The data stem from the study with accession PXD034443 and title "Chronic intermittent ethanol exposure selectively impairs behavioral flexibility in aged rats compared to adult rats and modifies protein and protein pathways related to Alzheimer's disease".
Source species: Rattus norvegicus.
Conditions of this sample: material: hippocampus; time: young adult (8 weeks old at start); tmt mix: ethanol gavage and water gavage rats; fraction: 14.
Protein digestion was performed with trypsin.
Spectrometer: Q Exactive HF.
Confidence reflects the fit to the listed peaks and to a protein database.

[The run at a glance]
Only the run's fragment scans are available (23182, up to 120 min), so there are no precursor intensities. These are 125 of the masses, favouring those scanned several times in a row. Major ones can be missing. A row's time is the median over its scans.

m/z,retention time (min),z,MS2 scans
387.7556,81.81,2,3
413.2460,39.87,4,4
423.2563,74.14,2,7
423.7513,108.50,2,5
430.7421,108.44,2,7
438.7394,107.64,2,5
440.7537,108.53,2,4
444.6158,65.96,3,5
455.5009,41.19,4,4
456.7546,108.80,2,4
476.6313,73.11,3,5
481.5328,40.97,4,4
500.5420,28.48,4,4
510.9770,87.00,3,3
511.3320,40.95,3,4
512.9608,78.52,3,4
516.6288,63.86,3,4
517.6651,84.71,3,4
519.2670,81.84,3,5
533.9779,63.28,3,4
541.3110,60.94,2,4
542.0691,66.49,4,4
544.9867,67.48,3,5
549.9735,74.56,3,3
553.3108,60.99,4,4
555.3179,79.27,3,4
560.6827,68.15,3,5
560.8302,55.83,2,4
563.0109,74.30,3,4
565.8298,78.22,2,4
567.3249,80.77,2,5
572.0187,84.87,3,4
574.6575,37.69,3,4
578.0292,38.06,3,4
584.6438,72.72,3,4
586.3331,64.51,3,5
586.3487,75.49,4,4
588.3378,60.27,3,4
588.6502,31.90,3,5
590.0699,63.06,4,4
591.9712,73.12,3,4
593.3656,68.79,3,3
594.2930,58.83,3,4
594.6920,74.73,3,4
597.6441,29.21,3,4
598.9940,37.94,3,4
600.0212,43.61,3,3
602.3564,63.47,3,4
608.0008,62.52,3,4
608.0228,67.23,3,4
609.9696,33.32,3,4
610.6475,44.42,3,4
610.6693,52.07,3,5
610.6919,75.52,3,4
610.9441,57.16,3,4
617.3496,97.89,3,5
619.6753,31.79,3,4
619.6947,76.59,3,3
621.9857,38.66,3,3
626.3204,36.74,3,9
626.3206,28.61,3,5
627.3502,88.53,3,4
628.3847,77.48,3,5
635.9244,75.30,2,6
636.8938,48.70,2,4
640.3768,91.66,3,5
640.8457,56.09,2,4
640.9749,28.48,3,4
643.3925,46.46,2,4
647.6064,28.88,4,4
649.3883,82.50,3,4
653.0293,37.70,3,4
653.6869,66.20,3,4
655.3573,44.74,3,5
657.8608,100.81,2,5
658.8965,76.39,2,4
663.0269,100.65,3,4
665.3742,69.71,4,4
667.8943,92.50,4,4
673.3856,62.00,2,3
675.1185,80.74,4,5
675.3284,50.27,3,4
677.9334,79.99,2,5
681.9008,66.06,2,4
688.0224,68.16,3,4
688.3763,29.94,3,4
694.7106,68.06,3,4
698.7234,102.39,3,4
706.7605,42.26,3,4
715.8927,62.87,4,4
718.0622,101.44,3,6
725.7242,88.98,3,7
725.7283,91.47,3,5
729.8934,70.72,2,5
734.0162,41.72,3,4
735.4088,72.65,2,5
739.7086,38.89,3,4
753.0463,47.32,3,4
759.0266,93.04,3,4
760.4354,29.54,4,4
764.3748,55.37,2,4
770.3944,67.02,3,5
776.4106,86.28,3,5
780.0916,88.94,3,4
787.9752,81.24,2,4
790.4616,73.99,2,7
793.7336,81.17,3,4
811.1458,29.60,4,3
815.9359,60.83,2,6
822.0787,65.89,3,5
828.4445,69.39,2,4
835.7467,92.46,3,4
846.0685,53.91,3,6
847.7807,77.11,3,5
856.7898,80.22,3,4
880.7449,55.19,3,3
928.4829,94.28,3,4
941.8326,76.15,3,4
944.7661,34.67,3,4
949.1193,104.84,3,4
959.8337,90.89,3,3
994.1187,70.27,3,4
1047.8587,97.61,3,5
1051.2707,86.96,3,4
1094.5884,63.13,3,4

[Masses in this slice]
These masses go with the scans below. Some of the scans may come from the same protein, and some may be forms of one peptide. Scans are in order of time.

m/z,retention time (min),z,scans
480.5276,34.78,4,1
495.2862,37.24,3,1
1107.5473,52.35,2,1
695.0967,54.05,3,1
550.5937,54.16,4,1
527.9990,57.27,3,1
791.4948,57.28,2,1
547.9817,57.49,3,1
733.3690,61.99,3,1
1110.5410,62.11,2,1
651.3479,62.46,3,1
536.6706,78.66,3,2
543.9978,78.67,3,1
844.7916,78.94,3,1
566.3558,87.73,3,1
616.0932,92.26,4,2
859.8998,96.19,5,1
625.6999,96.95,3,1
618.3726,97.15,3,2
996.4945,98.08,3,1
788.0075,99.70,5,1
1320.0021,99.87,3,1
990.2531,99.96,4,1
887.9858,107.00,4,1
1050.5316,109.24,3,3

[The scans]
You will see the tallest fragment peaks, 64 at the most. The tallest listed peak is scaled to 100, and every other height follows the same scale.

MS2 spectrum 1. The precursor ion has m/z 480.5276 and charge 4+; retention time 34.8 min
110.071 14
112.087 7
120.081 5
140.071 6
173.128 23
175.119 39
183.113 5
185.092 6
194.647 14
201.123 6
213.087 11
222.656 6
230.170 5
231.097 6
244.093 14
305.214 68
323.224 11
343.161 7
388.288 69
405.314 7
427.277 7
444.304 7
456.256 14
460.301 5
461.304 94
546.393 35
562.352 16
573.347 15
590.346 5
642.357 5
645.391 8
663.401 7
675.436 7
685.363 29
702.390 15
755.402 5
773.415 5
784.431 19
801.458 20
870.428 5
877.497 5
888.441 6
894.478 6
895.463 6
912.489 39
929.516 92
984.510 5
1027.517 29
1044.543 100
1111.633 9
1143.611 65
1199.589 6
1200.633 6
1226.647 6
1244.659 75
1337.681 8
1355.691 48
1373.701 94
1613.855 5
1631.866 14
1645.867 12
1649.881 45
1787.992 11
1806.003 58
Plausible peptides:
- IK(+304.21)ETVDQVEELRR - very strong
Interpreted peaks: 175.119: y1, 444.304: y3, 222.656: y3(2+), 573.347: y4, 702.390: y5, 801.458: y6, 929.516: y7, 1044.543: y8, 1143.611: y9, 1244.659: y10, 1373.701: y11, 1806.003: y12, 546.393: b2, 675.436: b3, 427.277: y3-NH3, 685.363: y5-NH3, 784.431: y6-NH3, 912.489: y7-NH3, 456.256: y7-H2O(2+), 1027.517: y8-NH3, 1226.647: y10-H2O, 1355.691: y11-H2O, 1787.992: y12-H2O, 173.128: int TV-CO, 183.113: int TV-H2O, 201.123: int TV, 213.087: int ET-H2O, 231.097: int ET, 244.093: int DQ, 343.161: int VDQ, 562.352: int K(+304.21)E, 645.391: int K(+304.21)ET-H2O, 663.401: int K(+304.21)ET, 112.087: imm R-NH3, 305.214: intact tag

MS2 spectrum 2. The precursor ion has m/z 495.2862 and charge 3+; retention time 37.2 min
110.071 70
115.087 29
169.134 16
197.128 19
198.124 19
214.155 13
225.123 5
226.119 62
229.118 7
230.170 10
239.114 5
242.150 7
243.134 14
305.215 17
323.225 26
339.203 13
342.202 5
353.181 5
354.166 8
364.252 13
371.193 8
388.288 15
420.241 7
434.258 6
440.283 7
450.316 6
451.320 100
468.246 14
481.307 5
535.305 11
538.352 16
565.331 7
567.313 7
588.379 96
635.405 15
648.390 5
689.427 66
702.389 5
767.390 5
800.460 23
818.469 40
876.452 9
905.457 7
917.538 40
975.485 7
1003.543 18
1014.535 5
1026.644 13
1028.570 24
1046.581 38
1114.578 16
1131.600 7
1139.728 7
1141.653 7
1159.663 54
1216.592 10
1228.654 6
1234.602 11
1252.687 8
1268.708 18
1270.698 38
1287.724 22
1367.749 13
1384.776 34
Plausible peptides:
- VPQIEVETHK(+304.21) - very strong
Interpreted peaks: 451.320: y1, 588.379: y2, 689.427: y3, 818.469: y4, 917.538: y5, 1046.581: y6, 1159.663: y7, 1287.724: y8, 1384.776: y9, 197.128: b2, 567.313: b5, 800.460: y4-H2O, 1028.570: y6-H2O, 1141.653: y7-H2O, 1270.698: y8-NH3, 1367.749: y9-NH3, 169.134: a2, 198.124: int PQ-CO, 214.155: int QI-CO, 225.123: int IE-H2O, 226.119: int PQ, 229.118: int EV, 239.114: int TH, 242.150: int QI, 243.134: int IE, 339.203: int PQI, 342.202: int IEV, 353.181: int QIE-H2O, 371.193: int QIE, 468.246: int PQIE, 110.071: imm H, 305.215: intact tag

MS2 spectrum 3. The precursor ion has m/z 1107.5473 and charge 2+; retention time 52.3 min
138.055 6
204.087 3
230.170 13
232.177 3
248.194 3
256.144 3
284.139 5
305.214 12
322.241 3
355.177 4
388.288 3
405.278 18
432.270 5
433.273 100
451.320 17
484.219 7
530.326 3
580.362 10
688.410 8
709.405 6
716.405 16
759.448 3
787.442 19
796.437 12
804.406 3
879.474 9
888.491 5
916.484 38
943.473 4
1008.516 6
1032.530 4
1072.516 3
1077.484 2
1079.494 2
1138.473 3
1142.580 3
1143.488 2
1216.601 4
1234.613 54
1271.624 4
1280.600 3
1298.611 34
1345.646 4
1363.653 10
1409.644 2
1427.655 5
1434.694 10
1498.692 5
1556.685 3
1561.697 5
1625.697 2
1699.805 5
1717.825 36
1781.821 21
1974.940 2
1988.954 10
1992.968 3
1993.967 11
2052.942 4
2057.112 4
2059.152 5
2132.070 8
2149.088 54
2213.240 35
Plausible peptides:
- (+304.21)-QPWAEPEEM(+15.99)SEEK(+304.21) - very strong
Interpreted peaks: 451.320: y1, 580.362: y2, 709.405: y3, 796.437: y4, 943.473: y5, 1072.516: y6, 1298.611: y8, 1427.655: y9, 1498.692: y10, 1781.821: y12, 433.273: b1, 530.326: b2, 716.405: b3, 787.442: b4, 916.484: b5, 1142.580: b7, 1271.624: b8, 879.474: y5-CH4SO, 1008.516: y6-CH4SO, 1234.613: y8-CH4SO, 1280.600: y8-H2O, 1363.653: y9-CH4SO, 1409.644: y9-H2O, 1434.694: y10-CH4SO, 1717.825: y12-CH4SO, 405.278: a1, 688.410: a3, 759.448: a4, 888.491: a5, 256.144: int PW-CO, 284.139: int PW, 355.177: int PWA, 484.219: int PWAE, 305.214: intact tag

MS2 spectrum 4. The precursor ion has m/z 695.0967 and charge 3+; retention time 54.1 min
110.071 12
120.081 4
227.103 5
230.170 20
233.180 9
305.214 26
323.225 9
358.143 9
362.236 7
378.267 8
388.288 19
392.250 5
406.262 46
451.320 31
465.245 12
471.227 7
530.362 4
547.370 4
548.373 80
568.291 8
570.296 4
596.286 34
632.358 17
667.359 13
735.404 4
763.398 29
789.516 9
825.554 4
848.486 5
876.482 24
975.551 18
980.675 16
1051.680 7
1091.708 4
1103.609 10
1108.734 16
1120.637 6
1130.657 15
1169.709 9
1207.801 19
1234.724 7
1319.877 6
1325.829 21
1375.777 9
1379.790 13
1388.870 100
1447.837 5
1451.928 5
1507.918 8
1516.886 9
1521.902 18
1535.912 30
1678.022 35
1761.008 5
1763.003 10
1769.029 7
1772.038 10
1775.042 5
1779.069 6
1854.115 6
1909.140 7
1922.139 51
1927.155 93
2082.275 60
Plausible peptides:
- (+304.21)-TPEMIVQK(+304.21)PK(+304.21) - very strong
Interpreted peaks: 451.320: y1, 548.373: y2, 980.675: y3, 1108.734: y4, 1207.801: y5, 1451.928: y7, 1678.022: y9, 406.262: b1, 632.358: b3, 763.398: b4, 876.482: b5, 975.551: b6, 1103.609: b7, 1535.912: b8, 530.362: y2-H2O, 1091.708: y4-NH3, 378.267: a1, 735.404: a4, 848.486: a5, 1507.918: a8, 358.143: int PEM, 471.227: int PEMI, 570.296: int PEMIV, 305.214: intact tag

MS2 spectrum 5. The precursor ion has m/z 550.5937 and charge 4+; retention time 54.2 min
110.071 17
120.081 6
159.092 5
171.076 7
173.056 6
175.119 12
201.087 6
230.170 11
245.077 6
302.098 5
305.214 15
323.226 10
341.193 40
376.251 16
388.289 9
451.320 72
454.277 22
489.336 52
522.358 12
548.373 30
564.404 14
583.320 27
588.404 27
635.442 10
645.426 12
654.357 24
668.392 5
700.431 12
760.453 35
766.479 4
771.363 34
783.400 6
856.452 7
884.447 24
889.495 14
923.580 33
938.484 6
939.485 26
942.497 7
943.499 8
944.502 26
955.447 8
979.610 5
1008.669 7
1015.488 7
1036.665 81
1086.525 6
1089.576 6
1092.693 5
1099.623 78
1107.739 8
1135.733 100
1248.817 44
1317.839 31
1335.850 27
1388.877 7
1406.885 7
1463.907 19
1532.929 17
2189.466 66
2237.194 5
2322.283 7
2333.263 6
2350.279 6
Plausible peptides:
- (+304.21)-GK(+304.21)EIVLSAGSTPK(+304.21) - very strong
Interpreted peaks: 451.320: y1, 548.373: y2, 923.580: b3, 1036.665: b4, 1135.733: b5, 1248.817: b6, 1335.850: b7, 1406.885: b8, 1463.907: b9, 1317.839: b7-H2O, 1388.877: b8-H2O, 1532.929: b10-H2O, 1008.669: a4, 1107.739: a5, 305.214: intact tag

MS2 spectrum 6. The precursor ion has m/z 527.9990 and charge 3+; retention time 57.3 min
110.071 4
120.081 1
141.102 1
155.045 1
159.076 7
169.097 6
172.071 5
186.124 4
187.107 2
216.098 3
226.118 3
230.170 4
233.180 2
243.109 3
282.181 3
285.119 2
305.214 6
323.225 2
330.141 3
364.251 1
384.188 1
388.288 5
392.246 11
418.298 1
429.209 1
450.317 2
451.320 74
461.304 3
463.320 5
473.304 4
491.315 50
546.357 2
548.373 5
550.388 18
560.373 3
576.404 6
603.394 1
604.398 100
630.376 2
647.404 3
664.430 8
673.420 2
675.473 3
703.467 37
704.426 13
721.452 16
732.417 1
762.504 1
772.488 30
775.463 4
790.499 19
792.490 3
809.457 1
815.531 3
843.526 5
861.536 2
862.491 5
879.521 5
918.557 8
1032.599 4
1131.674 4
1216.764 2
Plausible peptides:
- (+304.21)-SVLVSAGNVK(+304.21) - very strong
Interpreted peaks: 451.320: y1, 550.388: y2, 664.430: y3, 721.452: y4, 792.490: y5, 879.521: y6, 392.246: b1, 491.315: b2, 604.398: b3, 703.467: b4, 790.499: b5, 861.536: b6, 918.557: b7, 1032.599: b8, 1131.674: b9, 647.404: y3-NH3, 704.426: y4-NH3, 775.463: y5-NH3, 862.491: y6-NH3, 473.304: b2-H2O, 772.488: b5-H2O, 843.526: b6-H2O, 364.251: a1, 463.320: a2, 576.404: a3, 675.473: a4, 762.504: a5, 159.076: int SA, 169.097: int VS-H2O, 172.071: int GN, 187.107: int VS, 216.098: int SAG, 243.109: int AGN, 330.141: int SAGN, 305.214: intact tag

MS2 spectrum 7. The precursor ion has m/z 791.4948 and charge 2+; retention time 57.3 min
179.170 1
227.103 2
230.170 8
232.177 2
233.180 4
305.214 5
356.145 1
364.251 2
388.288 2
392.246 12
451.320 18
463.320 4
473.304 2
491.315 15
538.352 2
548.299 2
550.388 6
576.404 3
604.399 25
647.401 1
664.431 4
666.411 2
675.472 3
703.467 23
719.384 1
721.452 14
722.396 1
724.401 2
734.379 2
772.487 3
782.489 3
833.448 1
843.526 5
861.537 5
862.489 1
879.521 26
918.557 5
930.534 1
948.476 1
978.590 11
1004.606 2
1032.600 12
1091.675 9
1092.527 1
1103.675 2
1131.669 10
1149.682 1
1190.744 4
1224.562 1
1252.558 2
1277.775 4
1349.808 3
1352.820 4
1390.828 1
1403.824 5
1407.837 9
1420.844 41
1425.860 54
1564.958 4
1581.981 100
Same neutral mass as scan 6, at another charge and at about the same time. Recurring here: that scan's b7, b8, b9, y1, y2, y3, y4 and y6.
Plausible peptides:
- (+304.21)-SVLVSAGNVK(+304.21) - very strong
Interpreted peaks: 451.320: y1, 550.388: y2, 664.431: y3, 721.452: y4, 879.521: y6, 978.590: y7, 1091.675: y8, 1190.744: y9, 392.246: b1, 491.315: b2, 604.399: b3, 703.467: b4, 861.537: b6, 918.557: b7, 1032.600: b8, 1131.669: b9, 647.401: y3-NH3, 862.489: y6-NH3, 473.304: b2-H2O, 772.487: b5-H2O, 843.526: b6-H2O, 364.251: a1, 463.320: a2, 576.404: a3, 675.472: a4, 1004.606: a8, 1103.675: a9, 782.489: prec-H2O(2+), 1581.981: prec, 305.214: intact tag

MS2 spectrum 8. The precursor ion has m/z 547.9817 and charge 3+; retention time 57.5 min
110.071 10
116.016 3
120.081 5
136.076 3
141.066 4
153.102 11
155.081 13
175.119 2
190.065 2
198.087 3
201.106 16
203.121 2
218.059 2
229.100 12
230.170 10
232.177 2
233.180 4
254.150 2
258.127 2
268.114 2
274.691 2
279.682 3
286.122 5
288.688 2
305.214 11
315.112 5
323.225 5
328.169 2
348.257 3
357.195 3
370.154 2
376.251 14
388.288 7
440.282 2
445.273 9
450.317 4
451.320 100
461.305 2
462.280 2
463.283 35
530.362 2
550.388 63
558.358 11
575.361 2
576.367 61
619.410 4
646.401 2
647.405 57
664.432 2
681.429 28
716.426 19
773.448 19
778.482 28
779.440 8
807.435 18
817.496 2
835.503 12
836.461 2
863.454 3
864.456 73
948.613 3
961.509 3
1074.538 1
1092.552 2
Plausible peptides:
- (+304.21)-ASLAC(+57.02)GPMVK(+304.21) - very strong
Interpreted peaks: 451.320: y1, 550.388: y2, 681.429: y3, 778.482: y4, 835.503: y5, 376.251: b1, 463.283: b2, 576.367: b3, 647.405: b4, 807.435: b5, 864.456: b6, 961.509: b7, 1092.552: b8, 445.273: b2-H2O, 558.358: b3-H2O, 1074.538: b8-H2O, 348.257: a1, 619.410: a4, 779.440: a5, 836.461: a6, 155.081: int GP, 190.065: int C(+57.02)G-CO, 201.106: int PM-CO, 218.059: int C(+57.02)G, 229.100: int PM, 286.122: int GPM, 315.112: int C(+57.02)GP, 328.169: int PMV, 305.214: intact tag

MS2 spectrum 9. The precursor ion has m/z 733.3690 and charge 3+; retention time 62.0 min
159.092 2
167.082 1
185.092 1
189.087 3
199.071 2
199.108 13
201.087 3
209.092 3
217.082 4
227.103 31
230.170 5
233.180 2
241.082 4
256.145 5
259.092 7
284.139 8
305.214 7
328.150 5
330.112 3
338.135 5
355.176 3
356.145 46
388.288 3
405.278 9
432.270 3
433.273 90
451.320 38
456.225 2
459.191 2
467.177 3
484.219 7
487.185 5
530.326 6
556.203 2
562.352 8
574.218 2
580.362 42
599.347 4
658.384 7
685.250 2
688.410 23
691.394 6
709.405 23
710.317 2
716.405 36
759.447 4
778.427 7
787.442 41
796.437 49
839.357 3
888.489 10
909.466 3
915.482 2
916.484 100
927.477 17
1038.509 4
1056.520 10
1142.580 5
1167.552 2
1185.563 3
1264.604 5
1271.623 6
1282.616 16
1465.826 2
Relative to scan 3, the neutral mass is about 15.99 Da lighter. Shared peaks include that scan's b4, b5, b7, b8, y1, y2, y3 and y4. Shifted by that mass: that scan's y5 to 927.477, y6 to 1056.520, y8 to 1282.616.
Plausible peptides:
- (+304.21)-QPWAEPEEMSEEK(+304.21) - very strong
Interpreted peaks: 451.320: y1, 580.362: y2, 709.405: y3, 796.437: y4, 927.477: y5, 1056.520: y6, 1185.563: y7, 1282.616: y8, 433.273: b1, 530.326: b2, 716.405: b3, 787.442: b4, 916.484: b5, 1142.580: b7, 1271.623: b8, 562.352: y2-H2O, 691.394: y3-H2O, 778.427: y4-H2O, 909.466: y5-H2O, 1038.509: y6-H2O, 1167.552: y7-H2O, 1264.604: y8-H2O, 405.278: a1, 688.410: a3, 759.447: a4, 888.489: a5, 189.087: int SE-CO, 199.071: int SE-H2O, 199.108: int EP-CO, 201.087: int AE, 209.092: int EP-H2O, 217.082: int SE, 227.103: int EP, 241.082: int EE-H2O, 256.145: int PW-CO, 259.092: int EE, 284.139: int PW, 338.135: int EPE-H2O, 355.176: int PWA, 356.145: int EPE, 484.219: int PWAE, 487.185: int PEEM, 574.218: int PEEMS, 710.317: int PWAEPE, 159.092: imm W, 305.214: intact tag

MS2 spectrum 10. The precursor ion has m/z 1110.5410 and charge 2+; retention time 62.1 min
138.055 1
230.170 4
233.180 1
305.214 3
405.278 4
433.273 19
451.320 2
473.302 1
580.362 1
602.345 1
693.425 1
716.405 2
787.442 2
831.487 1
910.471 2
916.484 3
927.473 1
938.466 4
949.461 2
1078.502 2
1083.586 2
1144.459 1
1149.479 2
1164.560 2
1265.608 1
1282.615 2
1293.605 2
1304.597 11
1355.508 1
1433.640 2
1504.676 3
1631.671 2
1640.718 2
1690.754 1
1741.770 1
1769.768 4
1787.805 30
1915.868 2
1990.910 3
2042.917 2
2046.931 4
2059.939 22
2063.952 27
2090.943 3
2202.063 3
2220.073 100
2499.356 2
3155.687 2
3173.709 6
Relative to scan 9, this peptide measures about 21.98 Da heavier. The peaks in common include that scan's b1, b3, b4, b5, y1, y2 and y5. Moved by the same mass: that scan's b7 to 1164.560, b8 to 1293.605, y8 to 1304.597.
Plausible peptides:
- (+304.21)-QPWAEPEEMSEEK(+304.21) plus a sodium ion in place of a proton (+21.982 Da), site not determined - strong
Interpreted peaks: 451.320: y1, 580.362: y2, 927.473: y5, 1304.597: y8, 1433.640: y9, 1504.676: y10, 1690.754: y11, 1787.805: y12, 433.273: b1, 716.405: b3, 787.442: b4, 916.484: b5, 1164.560: b7, 1293.605: b8, 1640.718: b11, 1769.768: b12, 405.278: a1, 1265.608: a8, 1741.770: a12, 2220.073: prec, 305.214: intact tag

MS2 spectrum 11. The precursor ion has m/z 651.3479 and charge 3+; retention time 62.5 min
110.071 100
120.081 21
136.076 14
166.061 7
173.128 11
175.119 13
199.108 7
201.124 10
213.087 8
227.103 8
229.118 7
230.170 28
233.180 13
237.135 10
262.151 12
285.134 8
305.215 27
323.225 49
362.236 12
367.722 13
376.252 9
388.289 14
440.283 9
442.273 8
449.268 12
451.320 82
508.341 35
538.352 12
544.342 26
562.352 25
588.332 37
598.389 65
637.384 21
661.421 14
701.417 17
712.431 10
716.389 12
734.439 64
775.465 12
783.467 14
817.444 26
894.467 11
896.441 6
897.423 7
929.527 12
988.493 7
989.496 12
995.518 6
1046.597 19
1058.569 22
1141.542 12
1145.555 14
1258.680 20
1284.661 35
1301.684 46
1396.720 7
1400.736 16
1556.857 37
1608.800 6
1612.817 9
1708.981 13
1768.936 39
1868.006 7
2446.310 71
Plausible peptides:
- (+304.21)-GPEIDIEC(+57.02)PEGK(+304.21) - very strong
Interpreted peaks: 451.320: y1, 508.341: y2, 637.384: y3, 734.439: y4, 367.722: y4(2+), 894.467: y5, 362.236: b1, 588.332: b3, 701.417: b4, 929.527: b6, 1058.569: b7, 305.215: intact tag

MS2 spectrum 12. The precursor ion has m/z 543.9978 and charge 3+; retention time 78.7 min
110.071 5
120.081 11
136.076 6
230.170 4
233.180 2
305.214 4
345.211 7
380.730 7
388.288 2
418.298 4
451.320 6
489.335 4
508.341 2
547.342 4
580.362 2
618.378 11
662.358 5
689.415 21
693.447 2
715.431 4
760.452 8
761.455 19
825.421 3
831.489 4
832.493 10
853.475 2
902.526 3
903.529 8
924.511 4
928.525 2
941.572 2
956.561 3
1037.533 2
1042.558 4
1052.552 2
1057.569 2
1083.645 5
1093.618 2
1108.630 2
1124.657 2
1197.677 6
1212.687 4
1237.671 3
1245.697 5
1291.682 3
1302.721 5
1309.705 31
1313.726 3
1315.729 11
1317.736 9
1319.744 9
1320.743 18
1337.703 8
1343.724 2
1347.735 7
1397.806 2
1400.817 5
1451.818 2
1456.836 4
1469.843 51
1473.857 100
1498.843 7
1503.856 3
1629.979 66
Plausible peptides: unknown

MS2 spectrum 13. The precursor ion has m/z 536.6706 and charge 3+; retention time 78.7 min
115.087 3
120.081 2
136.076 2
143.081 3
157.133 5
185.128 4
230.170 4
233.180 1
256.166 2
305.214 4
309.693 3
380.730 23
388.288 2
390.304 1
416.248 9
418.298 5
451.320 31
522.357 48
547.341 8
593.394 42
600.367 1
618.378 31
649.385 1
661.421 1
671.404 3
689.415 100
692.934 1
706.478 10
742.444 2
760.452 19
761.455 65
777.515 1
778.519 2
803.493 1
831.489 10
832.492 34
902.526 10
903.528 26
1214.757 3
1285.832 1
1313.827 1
Plausible peptides:
- (+304.21)-LEAAAAALAAK(+304.21) - very strong
Interpreted peaks: 451.320: y1, 522.357: y2, 593.394: y3, 706.478: y4, 777.515: y5, 418.298: b1, 547.341: b2, 618.378: b3, 689.415: b4, 760.452: b5, 831.489: b6, 902.526: b7, 600.367: b3-H2O, 671.404: b4-H2O, 742.444: b5-H2O, 390.304: a1, 661.421: a4, 803.493: a6, 115.087: int AA-CO, 143.081: int AA, 157.133: int AL-CO, 185.128: int AL, 256.166: int AAL, 305.214: intact tag

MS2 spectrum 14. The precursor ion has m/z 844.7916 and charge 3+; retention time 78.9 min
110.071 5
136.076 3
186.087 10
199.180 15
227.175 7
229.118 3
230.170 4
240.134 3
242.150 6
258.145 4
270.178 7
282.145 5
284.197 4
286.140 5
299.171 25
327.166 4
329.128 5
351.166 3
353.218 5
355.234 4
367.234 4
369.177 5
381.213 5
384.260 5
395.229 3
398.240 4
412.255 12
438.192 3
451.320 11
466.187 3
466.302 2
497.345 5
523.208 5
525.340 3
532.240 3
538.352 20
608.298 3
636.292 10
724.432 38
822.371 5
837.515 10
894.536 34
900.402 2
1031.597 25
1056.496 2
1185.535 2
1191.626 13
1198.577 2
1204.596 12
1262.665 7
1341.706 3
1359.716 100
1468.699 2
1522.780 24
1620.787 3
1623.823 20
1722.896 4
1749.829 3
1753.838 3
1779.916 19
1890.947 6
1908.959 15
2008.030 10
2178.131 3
Plausible peptides:
- ILQGLVEGVTYPAC(+57.02)HGIWSK(+304.21) - very strong
Interpreted peaks: 451.320: y1, 538.352: y2, 724.432: y3, 837.515: y4, 894.536: y5, 1031.597: y6, 1191.626: y7, 1262.665: y8, 1359.716: y9, 1522.780: y10, 1623.823: y11, 1722.896: y12, 1779.916: y13, 1908.959: y14, 2008.030: y15, 2178.131: y17, 227.175: b2, 355.234: b3, 412.255: b4, 525.340: b5, 1341.706: y9-H2O, 1890.947: y14-H2O, 395.229: b4-NH3, 199.180: a2, 384.260: a4, 497.345: a5, 186.087: int QG, 229.118: int VE, 240.134: int GVT-H2O, 242.150: int LQ, 258.145: int GVT, 286.140: int VEG, 299.171: int LQG, 329.128: int PAC(+57.02), 398.240: int QGLV, 466.187: int PAC(+57.02)H, 523.208: int PAC(+57.02)HG, 636.292: int PAC(+57.02)HGI, 110.071: imm H, 136.076: imm Y

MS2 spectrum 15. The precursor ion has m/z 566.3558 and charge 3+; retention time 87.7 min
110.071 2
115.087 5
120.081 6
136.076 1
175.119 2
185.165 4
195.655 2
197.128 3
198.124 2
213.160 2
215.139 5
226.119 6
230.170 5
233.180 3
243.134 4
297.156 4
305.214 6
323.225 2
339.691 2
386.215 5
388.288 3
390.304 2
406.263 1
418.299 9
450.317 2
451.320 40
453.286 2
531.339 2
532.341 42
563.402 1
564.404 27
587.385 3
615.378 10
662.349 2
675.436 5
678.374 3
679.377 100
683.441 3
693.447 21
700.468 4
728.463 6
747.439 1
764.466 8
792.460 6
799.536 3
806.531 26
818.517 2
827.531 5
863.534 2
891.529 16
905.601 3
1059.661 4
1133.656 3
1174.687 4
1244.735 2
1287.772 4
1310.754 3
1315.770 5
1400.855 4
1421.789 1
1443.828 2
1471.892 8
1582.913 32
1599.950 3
Plausible peptides:
- (+304.21)-INM(+15.99)LVIELK(+304.21) - very strong
Interpreted peaks: 451.320: y1, 564.404: y2, 693.447: y3, 806.531: y4, 905.601: y5, 418.299: b1, 532.341: b2, 679.377: b3, 792.460: b4, 891.529: b5, 1133.656: b7, 675.436: y3-H2O, 615.378: b3-CH4SO, 662.349: b3-NH3, 728.463: b4-CH4SO, 827.531: b5-CH4SO, 390.304: a1, 764.466: a4, 863.534: a5, 185.165: int LV-CO, 213.160: int LV, 215.139: int IE-CO, 243.134: int IE, 305.214: intact tag

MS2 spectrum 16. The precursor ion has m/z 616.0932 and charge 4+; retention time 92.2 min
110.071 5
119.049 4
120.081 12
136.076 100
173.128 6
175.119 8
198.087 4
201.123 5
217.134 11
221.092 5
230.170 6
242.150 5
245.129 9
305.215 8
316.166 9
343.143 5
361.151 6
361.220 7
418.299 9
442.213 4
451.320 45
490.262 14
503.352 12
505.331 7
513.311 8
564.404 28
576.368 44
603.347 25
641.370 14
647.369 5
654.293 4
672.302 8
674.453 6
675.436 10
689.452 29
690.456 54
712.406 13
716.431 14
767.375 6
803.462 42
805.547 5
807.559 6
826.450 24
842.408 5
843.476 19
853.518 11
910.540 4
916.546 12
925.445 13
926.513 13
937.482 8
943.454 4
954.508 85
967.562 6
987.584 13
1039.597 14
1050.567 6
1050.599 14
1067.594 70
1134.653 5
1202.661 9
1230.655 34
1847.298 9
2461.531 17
Plausible peptides:
- (+304.21)-AHQANQLYPFAISLIESVR - very strong
Interpreted peaks: 175.119: y1, 361.220: y3, 490.262: y4, 603.347: y5, 716.431: y6, 803.462: y7, 916.546: y8, 987.584: y9, 1134.653: y10, 513.311: b2, 641.370: b3, 712.406: b4, 826.450: b5, 954.508: b6, 1067.594: b7, 1230.655: b8, 937.482: b6-NH3, 1050.567: b7-NH3, 926.513: a6, 1039.597: a7, 1202.661: a8, 173.128: int IS-CO, 201.123: int IS, 217.134: int PF-CO, 242.150: int QL, 245.129: int PF, 316.166: int PFA, 110.071: imm H, 120.081: imm F, 136.076: imm Y, 305.215: intact tag

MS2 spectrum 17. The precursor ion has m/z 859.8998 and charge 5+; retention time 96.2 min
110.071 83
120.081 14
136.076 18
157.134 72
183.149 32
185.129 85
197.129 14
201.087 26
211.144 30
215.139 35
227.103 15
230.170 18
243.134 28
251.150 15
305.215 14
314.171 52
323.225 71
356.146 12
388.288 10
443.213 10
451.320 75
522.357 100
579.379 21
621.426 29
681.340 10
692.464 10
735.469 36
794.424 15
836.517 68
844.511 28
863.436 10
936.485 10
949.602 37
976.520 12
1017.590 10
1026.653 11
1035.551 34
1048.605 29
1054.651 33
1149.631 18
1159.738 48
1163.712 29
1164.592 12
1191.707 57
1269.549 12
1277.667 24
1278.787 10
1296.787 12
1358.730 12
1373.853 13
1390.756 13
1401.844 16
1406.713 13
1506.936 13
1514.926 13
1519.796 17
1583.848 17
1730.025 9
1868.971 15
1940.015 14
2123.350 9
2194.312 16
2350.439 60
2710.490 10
Plausible peptides:
- (+304.21)-IAELEMGLLHLQQNIEIPEISLPIHPIITNVAK(+304.21) - strong
Interpreted peaks: 451.320: y1, 522.357: y2, 621.426: y3, 735.469: y4, 836.517: y5, 949.602: y6, 1159.738: y8, 1296.787: y9, 1506.936: y11, 1278.787: y9-H2O, 314.171: int AEL, 443.213: int AELE, 110.071: imm H, 305.215: intact tag

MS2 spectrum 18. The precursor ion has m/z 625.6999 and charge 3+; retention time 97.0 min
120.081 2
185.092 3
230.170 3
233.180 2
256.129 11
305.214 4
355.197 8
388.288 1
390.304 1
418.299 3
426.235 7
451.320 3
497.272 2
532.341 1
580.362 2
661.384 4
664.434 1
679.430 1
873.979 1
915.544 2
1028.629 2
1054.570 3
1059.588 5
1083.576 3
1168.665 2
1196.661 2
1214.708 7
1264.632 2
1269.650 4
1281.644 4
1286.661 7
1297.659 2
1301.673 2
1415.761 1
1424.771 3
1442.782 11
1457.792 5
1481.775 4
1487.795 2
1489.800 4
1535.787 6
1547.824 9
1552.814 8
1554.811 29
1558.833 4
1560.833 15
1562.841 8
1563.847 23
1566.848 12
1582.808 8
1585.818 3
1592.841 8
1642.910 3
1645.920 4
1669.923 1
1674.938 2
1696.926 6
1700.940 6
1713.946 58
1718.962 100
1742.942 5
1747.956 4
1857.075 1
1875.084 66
Plausible peptides: unassigned

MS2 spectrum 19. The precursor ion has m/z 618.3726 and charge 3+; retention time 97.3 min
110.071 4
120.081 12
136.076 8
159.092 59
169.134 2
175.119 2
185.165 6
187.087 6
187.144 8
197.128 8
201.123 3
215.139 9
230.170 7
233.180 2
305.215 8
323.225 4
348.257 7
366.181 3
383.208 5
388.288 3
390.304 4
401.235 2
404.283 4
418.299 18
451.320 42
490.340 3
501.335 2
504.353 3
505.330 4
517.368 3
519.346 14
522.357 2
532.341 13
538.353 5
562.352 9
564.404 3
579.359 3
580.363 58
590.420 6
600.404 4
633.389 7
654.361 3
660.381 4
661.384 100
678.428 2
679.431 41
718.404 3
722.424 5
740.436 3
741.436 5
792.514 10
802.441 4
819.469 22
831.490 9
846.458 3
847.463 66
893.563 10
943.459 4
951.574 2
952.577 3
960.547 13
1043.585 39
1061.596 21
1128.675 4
Plausible peptides:
- (+304.21)-INEWLTLVEK(+304.21) - very strong
Interpreted peaks: 451.320: y1, 580.363: y2, 679.431: y3, 792.514: y4, 893.563: y5, 718.404: y9(2+), 418.299: b1, 532.341: b2, 661.384: b3, 847.463: b4, 960.547: b5, 1061.596: b6, 562.352: y2-H2O, 1043.585: b6-H2O, 390.304: a1, 633.389: a3, 819.469: a4, 187.144: int LT-CO, 197.128: int LT-H2O, 215.139: int LT, 159.092: imm W, 305.215: intact tag

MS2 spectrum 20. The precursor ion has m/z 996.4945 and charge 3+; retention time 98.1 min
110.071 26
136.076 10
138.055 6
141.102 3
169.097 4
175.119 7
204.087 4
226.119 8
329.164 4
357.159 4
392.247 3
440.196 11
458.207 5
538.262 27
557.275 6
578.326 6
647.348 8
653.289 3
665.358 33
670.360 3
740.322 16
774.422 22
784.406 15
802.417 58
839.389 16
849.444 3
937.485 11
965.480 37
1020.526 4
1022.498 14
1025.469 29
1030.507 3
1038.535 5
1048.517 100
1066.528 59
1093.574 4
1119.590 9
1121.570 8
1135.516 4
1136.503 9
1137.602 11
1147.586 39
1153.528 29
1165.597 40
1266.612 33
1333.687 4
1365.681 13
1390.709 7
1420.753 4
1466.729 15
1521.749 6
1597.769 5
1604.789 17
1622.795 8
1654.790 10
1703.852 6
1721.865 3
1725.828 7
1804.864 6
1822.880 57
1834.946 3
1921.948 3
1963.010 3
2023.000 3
Plausible peptides:
- (+304.21)-SWSHYTVPAGMTVIQWVSDFSER - very strong
Interpreted peaks: 175.119: y1, 538.262: y4, 653.289: y5, 740.322: y6, 839.389: y7, 1025.469: y8, 1153.528: y9, 1266.612: y10, 1365.681: y11, 1466.729: y12, 1597.769: y13, 1654.790: y14, 1725.828: y15, 1822.880: y16, 1921.948: y17, 2023.000: y18, 392.247: b1, 578.326: b2, 665.358: b3, 802.417: b4, 965.480: b5, 1066.528: b6, 1165.597: b7, 1333.687: b9, 1390.709: b10, 1521.749: b11, 1622.795: b12, 1721.865: b13, 1834.946: b14, 1963.010: b15, 1135.516: y9-H2O, 1136.503: y9-NH3, 1804.864: y16-H2O, 647.348: b3-H2O, 784.406: b4-H2O, 1048.517: b6-H2O, 1147.586: b7-H2O, 1604.789: b12-H2O, 1703.852: b13-H2O, 774.422: a4, 937.485: a5, 1038.535: a6, 1137.602: a7, 141.102: int PA-CO, 169.097: int PA, 226.119: int PAG, 357.159: int PAGM, 458.207: int PAGMT, 557.275: int PAGMTV, 110.071: imm H, 136.076: imm Y

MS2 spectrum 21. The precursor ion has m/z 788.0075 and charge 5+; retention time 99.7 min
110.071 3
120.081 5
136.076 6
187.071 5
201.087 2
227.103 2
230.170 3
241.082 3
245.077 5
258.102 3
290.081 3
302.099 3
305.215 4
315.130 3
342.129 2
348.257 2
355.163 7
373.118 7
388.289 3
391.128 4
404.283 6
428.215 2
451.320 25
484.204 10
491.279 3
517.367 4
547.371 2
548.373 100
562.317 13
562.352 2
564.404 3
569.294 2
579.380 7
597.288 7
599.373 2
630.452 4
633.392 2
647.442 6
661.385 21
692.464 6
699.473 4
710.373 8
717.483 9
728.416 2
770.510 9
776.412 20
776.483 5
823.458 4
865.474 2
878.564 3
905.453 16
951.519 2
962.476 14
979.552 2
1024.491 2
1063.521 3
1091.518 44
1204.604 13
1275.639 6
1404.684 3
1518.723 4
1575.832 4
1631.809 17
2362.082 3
Plausible peptides:
- (+304.21)-GEAVDEGEIAENLPEQEILIQSVC(+57.02)ETMVPK(+304.21) - very strong
Interpreted peaks: 451.320: y1, 548.373: y2, 647.442: y3, 491.279: b2, 562.317: b3, 661.385: b4, 776.412: b5, 905.453: b6, 962.476: b7, 1091.518: b8, 1204.604: b9, 1275.639: b10, 1404.684: b11, 1518.723: b12, 1631.809: b13, 633.392: a4, 1063.521: a8, 187.071: int EG, 201.087: int EA, 227.103: int PE, 245.077: int DE, 290.081: int C(+57.02)E, 302.099: int DEG, 315.130: int AEN, 355.163: int PEQ, 373.118: int C(+57.02)ET-H2O, 391.128: int C(+57.02)ET, 428.215: int IAEN, 484.204: int PEQE, 597.288: int PEQEI, 710.373: int PEQEIL, 305.215: intact tag

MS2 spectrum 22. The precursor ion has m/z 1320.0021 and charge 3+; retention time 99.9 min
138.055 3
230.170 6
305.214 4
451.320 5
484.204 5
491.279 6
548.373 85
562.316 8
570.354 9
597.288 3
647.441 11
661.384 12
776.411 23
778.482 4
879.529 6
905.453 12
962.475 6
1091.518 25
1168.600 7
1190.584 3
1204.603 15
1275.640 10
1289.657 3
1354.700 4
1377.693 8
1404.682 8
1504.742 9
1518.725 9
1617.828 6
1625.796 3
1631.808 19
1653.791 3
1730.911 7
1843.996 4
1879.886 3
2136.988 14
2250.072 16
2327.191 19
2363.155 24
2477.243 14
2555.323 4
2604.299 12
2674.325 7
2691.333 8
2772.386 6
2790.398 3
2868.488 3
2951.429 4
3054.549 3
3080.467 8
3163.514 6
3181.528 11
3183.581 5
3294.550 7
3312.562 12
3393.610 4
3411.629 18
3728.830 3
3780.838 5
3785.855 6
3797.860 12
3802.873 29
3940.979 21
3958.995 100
Compared with scan 21, the neutral mass is about 21.98 Da heavier. Recurring here: that scan's b9, b10, b11, b12, b13, y1, y2 and y3.
Plausible peptides:
- (+304.21)-GEAVDEGEIAENLPEQEILIQSVC(+57.02)ETMVPK(+304.21) + a sodium ion in place of a proton (+21.982 Da) (site open) - strong
Interpreted peaks: 451.320: y1, 548.373: y2, 647.441: y3, 778.482: y4, 879.529: y5, 1168.600: y7, 1354.700: y9, 2327.191: y17, 1377.693: y21(2+), 491.279: b2, 562.316: b3, 661.384: b4, 776.411: b5, 905.453: b6, 962.475: b7, 1091.518: b8, 1204.603: b9, 1275.640: b10, 1404.682: b11, 1518.725: b12, 1631.808: b13, 1879.886: b15, 2136.988: b17, 2250.072: b18, 2363.155: b19, 2604.299: b21, 2691.333: b22, 2790.398: b23, 2674.325: b22-NH3, 2772.386: b23-H2O, 3163.514: b26-NH3, 3294.550: b27-NH3, 3393.610: b28-NH3, 305.214: intact tag

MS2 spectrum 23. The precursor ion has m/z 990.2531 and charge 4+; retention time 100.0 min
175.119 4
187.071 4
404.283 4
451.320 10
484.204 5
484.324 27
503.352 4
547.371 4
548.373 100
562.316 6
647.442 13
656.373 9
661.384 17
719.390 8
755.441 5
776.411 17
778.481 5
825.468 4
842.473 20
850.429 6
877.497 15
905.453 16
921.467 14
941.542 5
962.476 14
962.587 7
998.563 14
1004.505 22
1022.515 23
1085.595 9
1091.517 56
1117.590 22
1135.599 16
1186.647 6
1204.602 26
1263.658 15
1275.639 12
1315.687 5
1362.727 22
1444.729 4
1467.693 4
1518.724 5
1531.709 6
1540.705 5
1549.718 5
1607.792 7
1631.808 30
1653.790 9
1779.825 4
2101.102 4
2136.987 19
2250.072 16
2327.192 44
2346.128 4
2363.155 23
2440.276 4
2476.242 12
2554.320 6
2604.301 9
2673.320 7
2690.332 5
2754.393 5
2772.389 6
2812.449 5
The same neutral mass as scan 22, in a different charge state and at about the same time. A modification may sit on another residue here, which would move the fragments between the two sites. The peaks in common include scan 22's b18, b19, b21, y1, y2, y3, y4 and y17.
Plausible peptides:
- (+304.21)-GEAVDEGEIAENLPEQEILIQSVC(+57.02)ETMVPK(+304.21) with a sodium ion in place of a proton (+21.982 Da) (unlocalised) - strong
Interpreted peaks: 451.320: y1, 548.373: y2, 647.442: y3, 778.481: y4, 2101.102: y15, 2327.192: y17, 2440.276: y18, 2554.320: y19, 2754.393: y21, 562.316: b3, 661.384: b4, 776.411: b5, 905.453: b6, 962.476: b7, 1091.517: b8, 1204.602: b9, 1275.639: b10, 1518.724: b12, 1631.808: b13, 2136.987: b17, 2250.072: b18, 2363.155: b19, 2476.242: b20, 2604.301: b21, 2346.128: b19-NH3, 2673.320: b22-H2O, 2772.389: b23-H2O, 187.071: int EG

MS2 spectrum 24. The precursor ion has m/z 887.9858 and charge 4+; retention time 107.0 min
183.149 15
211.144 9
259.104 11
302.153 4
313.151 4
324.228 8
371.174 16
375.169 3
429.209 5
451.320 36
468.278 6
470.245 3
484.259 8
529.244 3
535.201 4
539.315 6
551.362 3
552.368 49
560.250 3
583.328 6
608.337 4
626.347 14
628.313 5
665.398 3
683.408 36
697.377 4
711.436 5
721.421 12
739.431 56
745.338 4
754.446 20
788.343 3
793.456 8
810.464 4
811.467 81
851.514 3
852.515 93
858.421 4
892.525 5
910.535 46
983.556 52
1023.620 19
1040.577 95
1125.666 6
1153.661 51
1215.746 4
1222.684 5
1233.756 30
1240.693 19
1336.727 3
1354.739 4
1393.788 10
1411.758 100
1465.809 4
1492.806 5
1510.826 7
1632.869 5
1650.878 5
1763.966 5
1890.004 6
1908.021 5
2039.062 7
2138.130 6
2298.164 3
Plausible peptides:
- (+304.21)-YASILMGISNGVGTLSGMVC(+57.02)PIIVGAMTK(+304.21) - strong
- (+304.21)-YASILMGISNGVGTLSGMVC(+57.02)PLIVGAMTK(+304.21) - very weak
These differ only by I and L, which have the same mass.
Interpreted peaks (first sequence): 451.320: y1, 552.368: y2, 683.408: y3, 754.446: y4, 811.467: y5, 910.535: y6, 1023.620: y7, 1233.756: y9, 1393.788: y10, 468.278: b1, 539.315: b2, 626.347: b3, 739.431: b4, 852.515: b5, 983.556: b6, 1040.577: b7, 1153.661: b8, 1240.693: b9, 1354.739: b10, 1411.758: b11, 1510.826: b12, 665.398: y3-H2O, 793.456: y5-H2O, 892.525: y6-H2O, 1215.746: y9-H2O, 608.337: b3-H2O, 721.421: b4-H2O, 1222.684: b9-H2O, 1336.727: b10-H2O, 1492.806: b12-H2O, 1650.878: b14-H2O, 1763.966: b15-H2O, 1908.021: b17-H2O, 2298.164: b20-H2O, 711.436: a4, 1125.666: a8, 183.149: int PI-CO, 211.144: int PI, 259.104: int SNG, 302.153: int LMG, 324.228: int PII, 371.174: int C(+57.02)PI, 375.169: int SGMV, 470.245: int VC(+57.02)PI, 484.259: int C(+57.02)PII

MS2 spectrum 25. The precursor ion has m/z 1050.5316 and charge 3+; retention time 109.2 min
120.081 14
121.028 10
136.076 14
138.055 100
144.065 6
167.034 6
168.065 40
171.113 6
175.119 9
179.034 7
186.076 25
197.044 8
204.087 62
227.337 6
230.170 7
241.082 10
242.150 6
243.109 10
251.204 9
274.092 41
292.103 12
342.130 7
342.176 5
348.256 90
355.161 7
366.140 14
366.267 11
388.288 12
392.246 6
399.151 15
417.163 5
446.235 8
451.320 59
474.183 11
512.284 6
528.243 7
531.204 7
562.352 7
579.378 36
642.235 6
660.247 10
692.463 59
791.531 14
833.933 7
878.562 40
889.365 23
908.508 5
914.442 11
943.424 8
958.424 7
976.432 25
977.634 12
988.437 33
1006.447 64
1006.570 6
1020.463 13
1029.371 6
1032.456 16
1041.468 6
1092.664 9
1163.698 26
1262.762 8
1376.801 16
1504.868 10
Plausible peptides:
- (+42.01)-SETGGGEDGSAGLEVSAVQNVADVSVLQK(+304.21) - very strong
Interpreted peaks: 451.320: y1, 579.378: y2, 692.463: y3, 791.531: y4, 878.562: y5, 977.634: y6, 1092.664: y7, 1163.698: y8, 1262.762: y9, 1376.801: y10, 1504.868: y11, 417.163: b4, 474.183: b5, 531.204: b6, 660.247: b7, 562.352: y2-NH3, 241.082: b2-H2O, 342.130: b3-H2O, 399.151: b4-H2O, 642.235: b7-H2O, 1029.371: b12-H2O, 242.150: int AGL, 342.176: int VQN

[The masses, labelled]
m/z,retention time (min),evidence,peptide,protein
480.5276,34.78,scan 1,IK(+304.21)ETVDQVEELRR,Dync1h1
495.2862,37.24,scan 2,VPQIEVETHK(+304.21),Dync1h1
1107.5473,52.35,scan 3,(+304.21)-QPWAEPEEM(+15.99)SEEK(+304.21),Slc17a7
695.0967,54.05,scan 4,(+304.21)-TPEMIVQK(+304.21)PK(+304.21),Ahnak
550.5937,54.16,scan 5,(+304.21)-GK(+304.21)EIVLSAGSTPK(+304.21),Dync1h1
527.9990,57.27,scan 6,(+304.21)-SVLVSAGNVK(+304.21),a variant or close relative of Dync1h1
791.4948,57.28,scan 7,(+304.21)-SVLVSAGNVK(+304.21),a variant or close relative of Dync1h1
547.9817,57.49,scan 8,(+304.21)-ASLAC(+57.02)GPMVK(+304.21),Dync1h1
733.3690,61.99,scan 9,(+304.21)-QPWAEPEEMSEEK(+304.21),Slc17a7
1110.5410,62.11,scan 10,"(+304.21)-QPWAEPEEMSEEK(+304.21), carrying a sodium ion in place of a proton (+21.982 Da) at an undetermined site",Slc17a7
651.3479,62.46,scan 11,(+304.21)-GPEIDIEC(+57.02)PEGK(+304.21),Ahnak
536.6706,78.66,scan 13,(+304.21)-LEAAAAALAAK(+304.21),Rpl4
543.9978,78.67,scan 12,unlabelled,-
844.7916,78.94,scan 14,ILQGLVEGVTYPAC(+57.02)HGIWSK(+304.21),Slc17a7 (or a close relative)
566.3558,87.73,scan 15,(+304.21)-INM(+15.99)LVIELK(+304.21),Dync1h1
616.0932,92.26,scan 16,(+304.21)-AHQANQLYPFAISLIESVR,Dync1h1
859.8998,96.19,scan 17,(+304.21)-IAELEMGLLHLQQNIEIPEISLPIHPIITNVAK(+304.21),Dync1h1
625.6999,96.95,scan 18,unlabelled,-
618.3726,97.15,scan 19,(+304.21)-INEWLTLVEK(+304.21),Dync1h1
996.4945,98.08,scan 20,(+304.21)-SWSHYTVPAGMTVIQWVSDFSER,Dync1h1
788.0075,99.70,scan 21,(+304.21)-GEAVDEGEIAENLPEQEILIQSVC(+57.02)ETMVPK(+304.21),a variant or close relative of Dync1h1
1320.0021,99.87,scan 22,(+304.21)-GEAVDEGEIAENLPEQEILIQSVC(+57.02)ETMVPK(+304.21) with a sodium ion in place of a proton (+21.982 Da); the site is not settled,a variant or close relative of Dync1h1
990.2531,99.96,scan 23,"(+304.21)-GEAVDEGEIAENLPEQEILIQSVC(+57.02)ETMVPK(+304.21) plus a sodium ion in place of a proton (+21.982 Da), site not determined",a variant or close relative of Dync1h1
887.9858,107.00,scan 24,(+304.21)-YASILMGISNGVGTLSGMVC(+57.02)PIIVGAMTK(+304.21),Slc17a7 (or a close relative)
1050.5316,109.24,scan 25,(+42.01)-SETGGGEDGSAGLEVSAVQNVADVSVLQK(+304.21),Dync1h1

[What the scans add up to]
- Scans 1, 2, 5, 6, 7, 8, 15, 16, 17, 19, 20, 21, 22, 23 and 25: 12 peptides of Cytoplasmic dynein 1 heavy chain 1 (Dync1h1, P38650) or of its close relatives.
- Scans 3, 9, 10, 14 and 24: 3 peptides of Vesicular glutamate transporter 1 (Slc17a7, Q62634). These scans cover residues 177-196, 433-461 and 495-507 of its 560 residues. 2 of the peptides could also come from a close relative.
- Scans 4 and 11: 2 peptides of AHNAK nucleoprotein (Ahnak, A0ABK0LFP9). These scans cover residues 527-536 and 4218-4229 of its 5678 residues.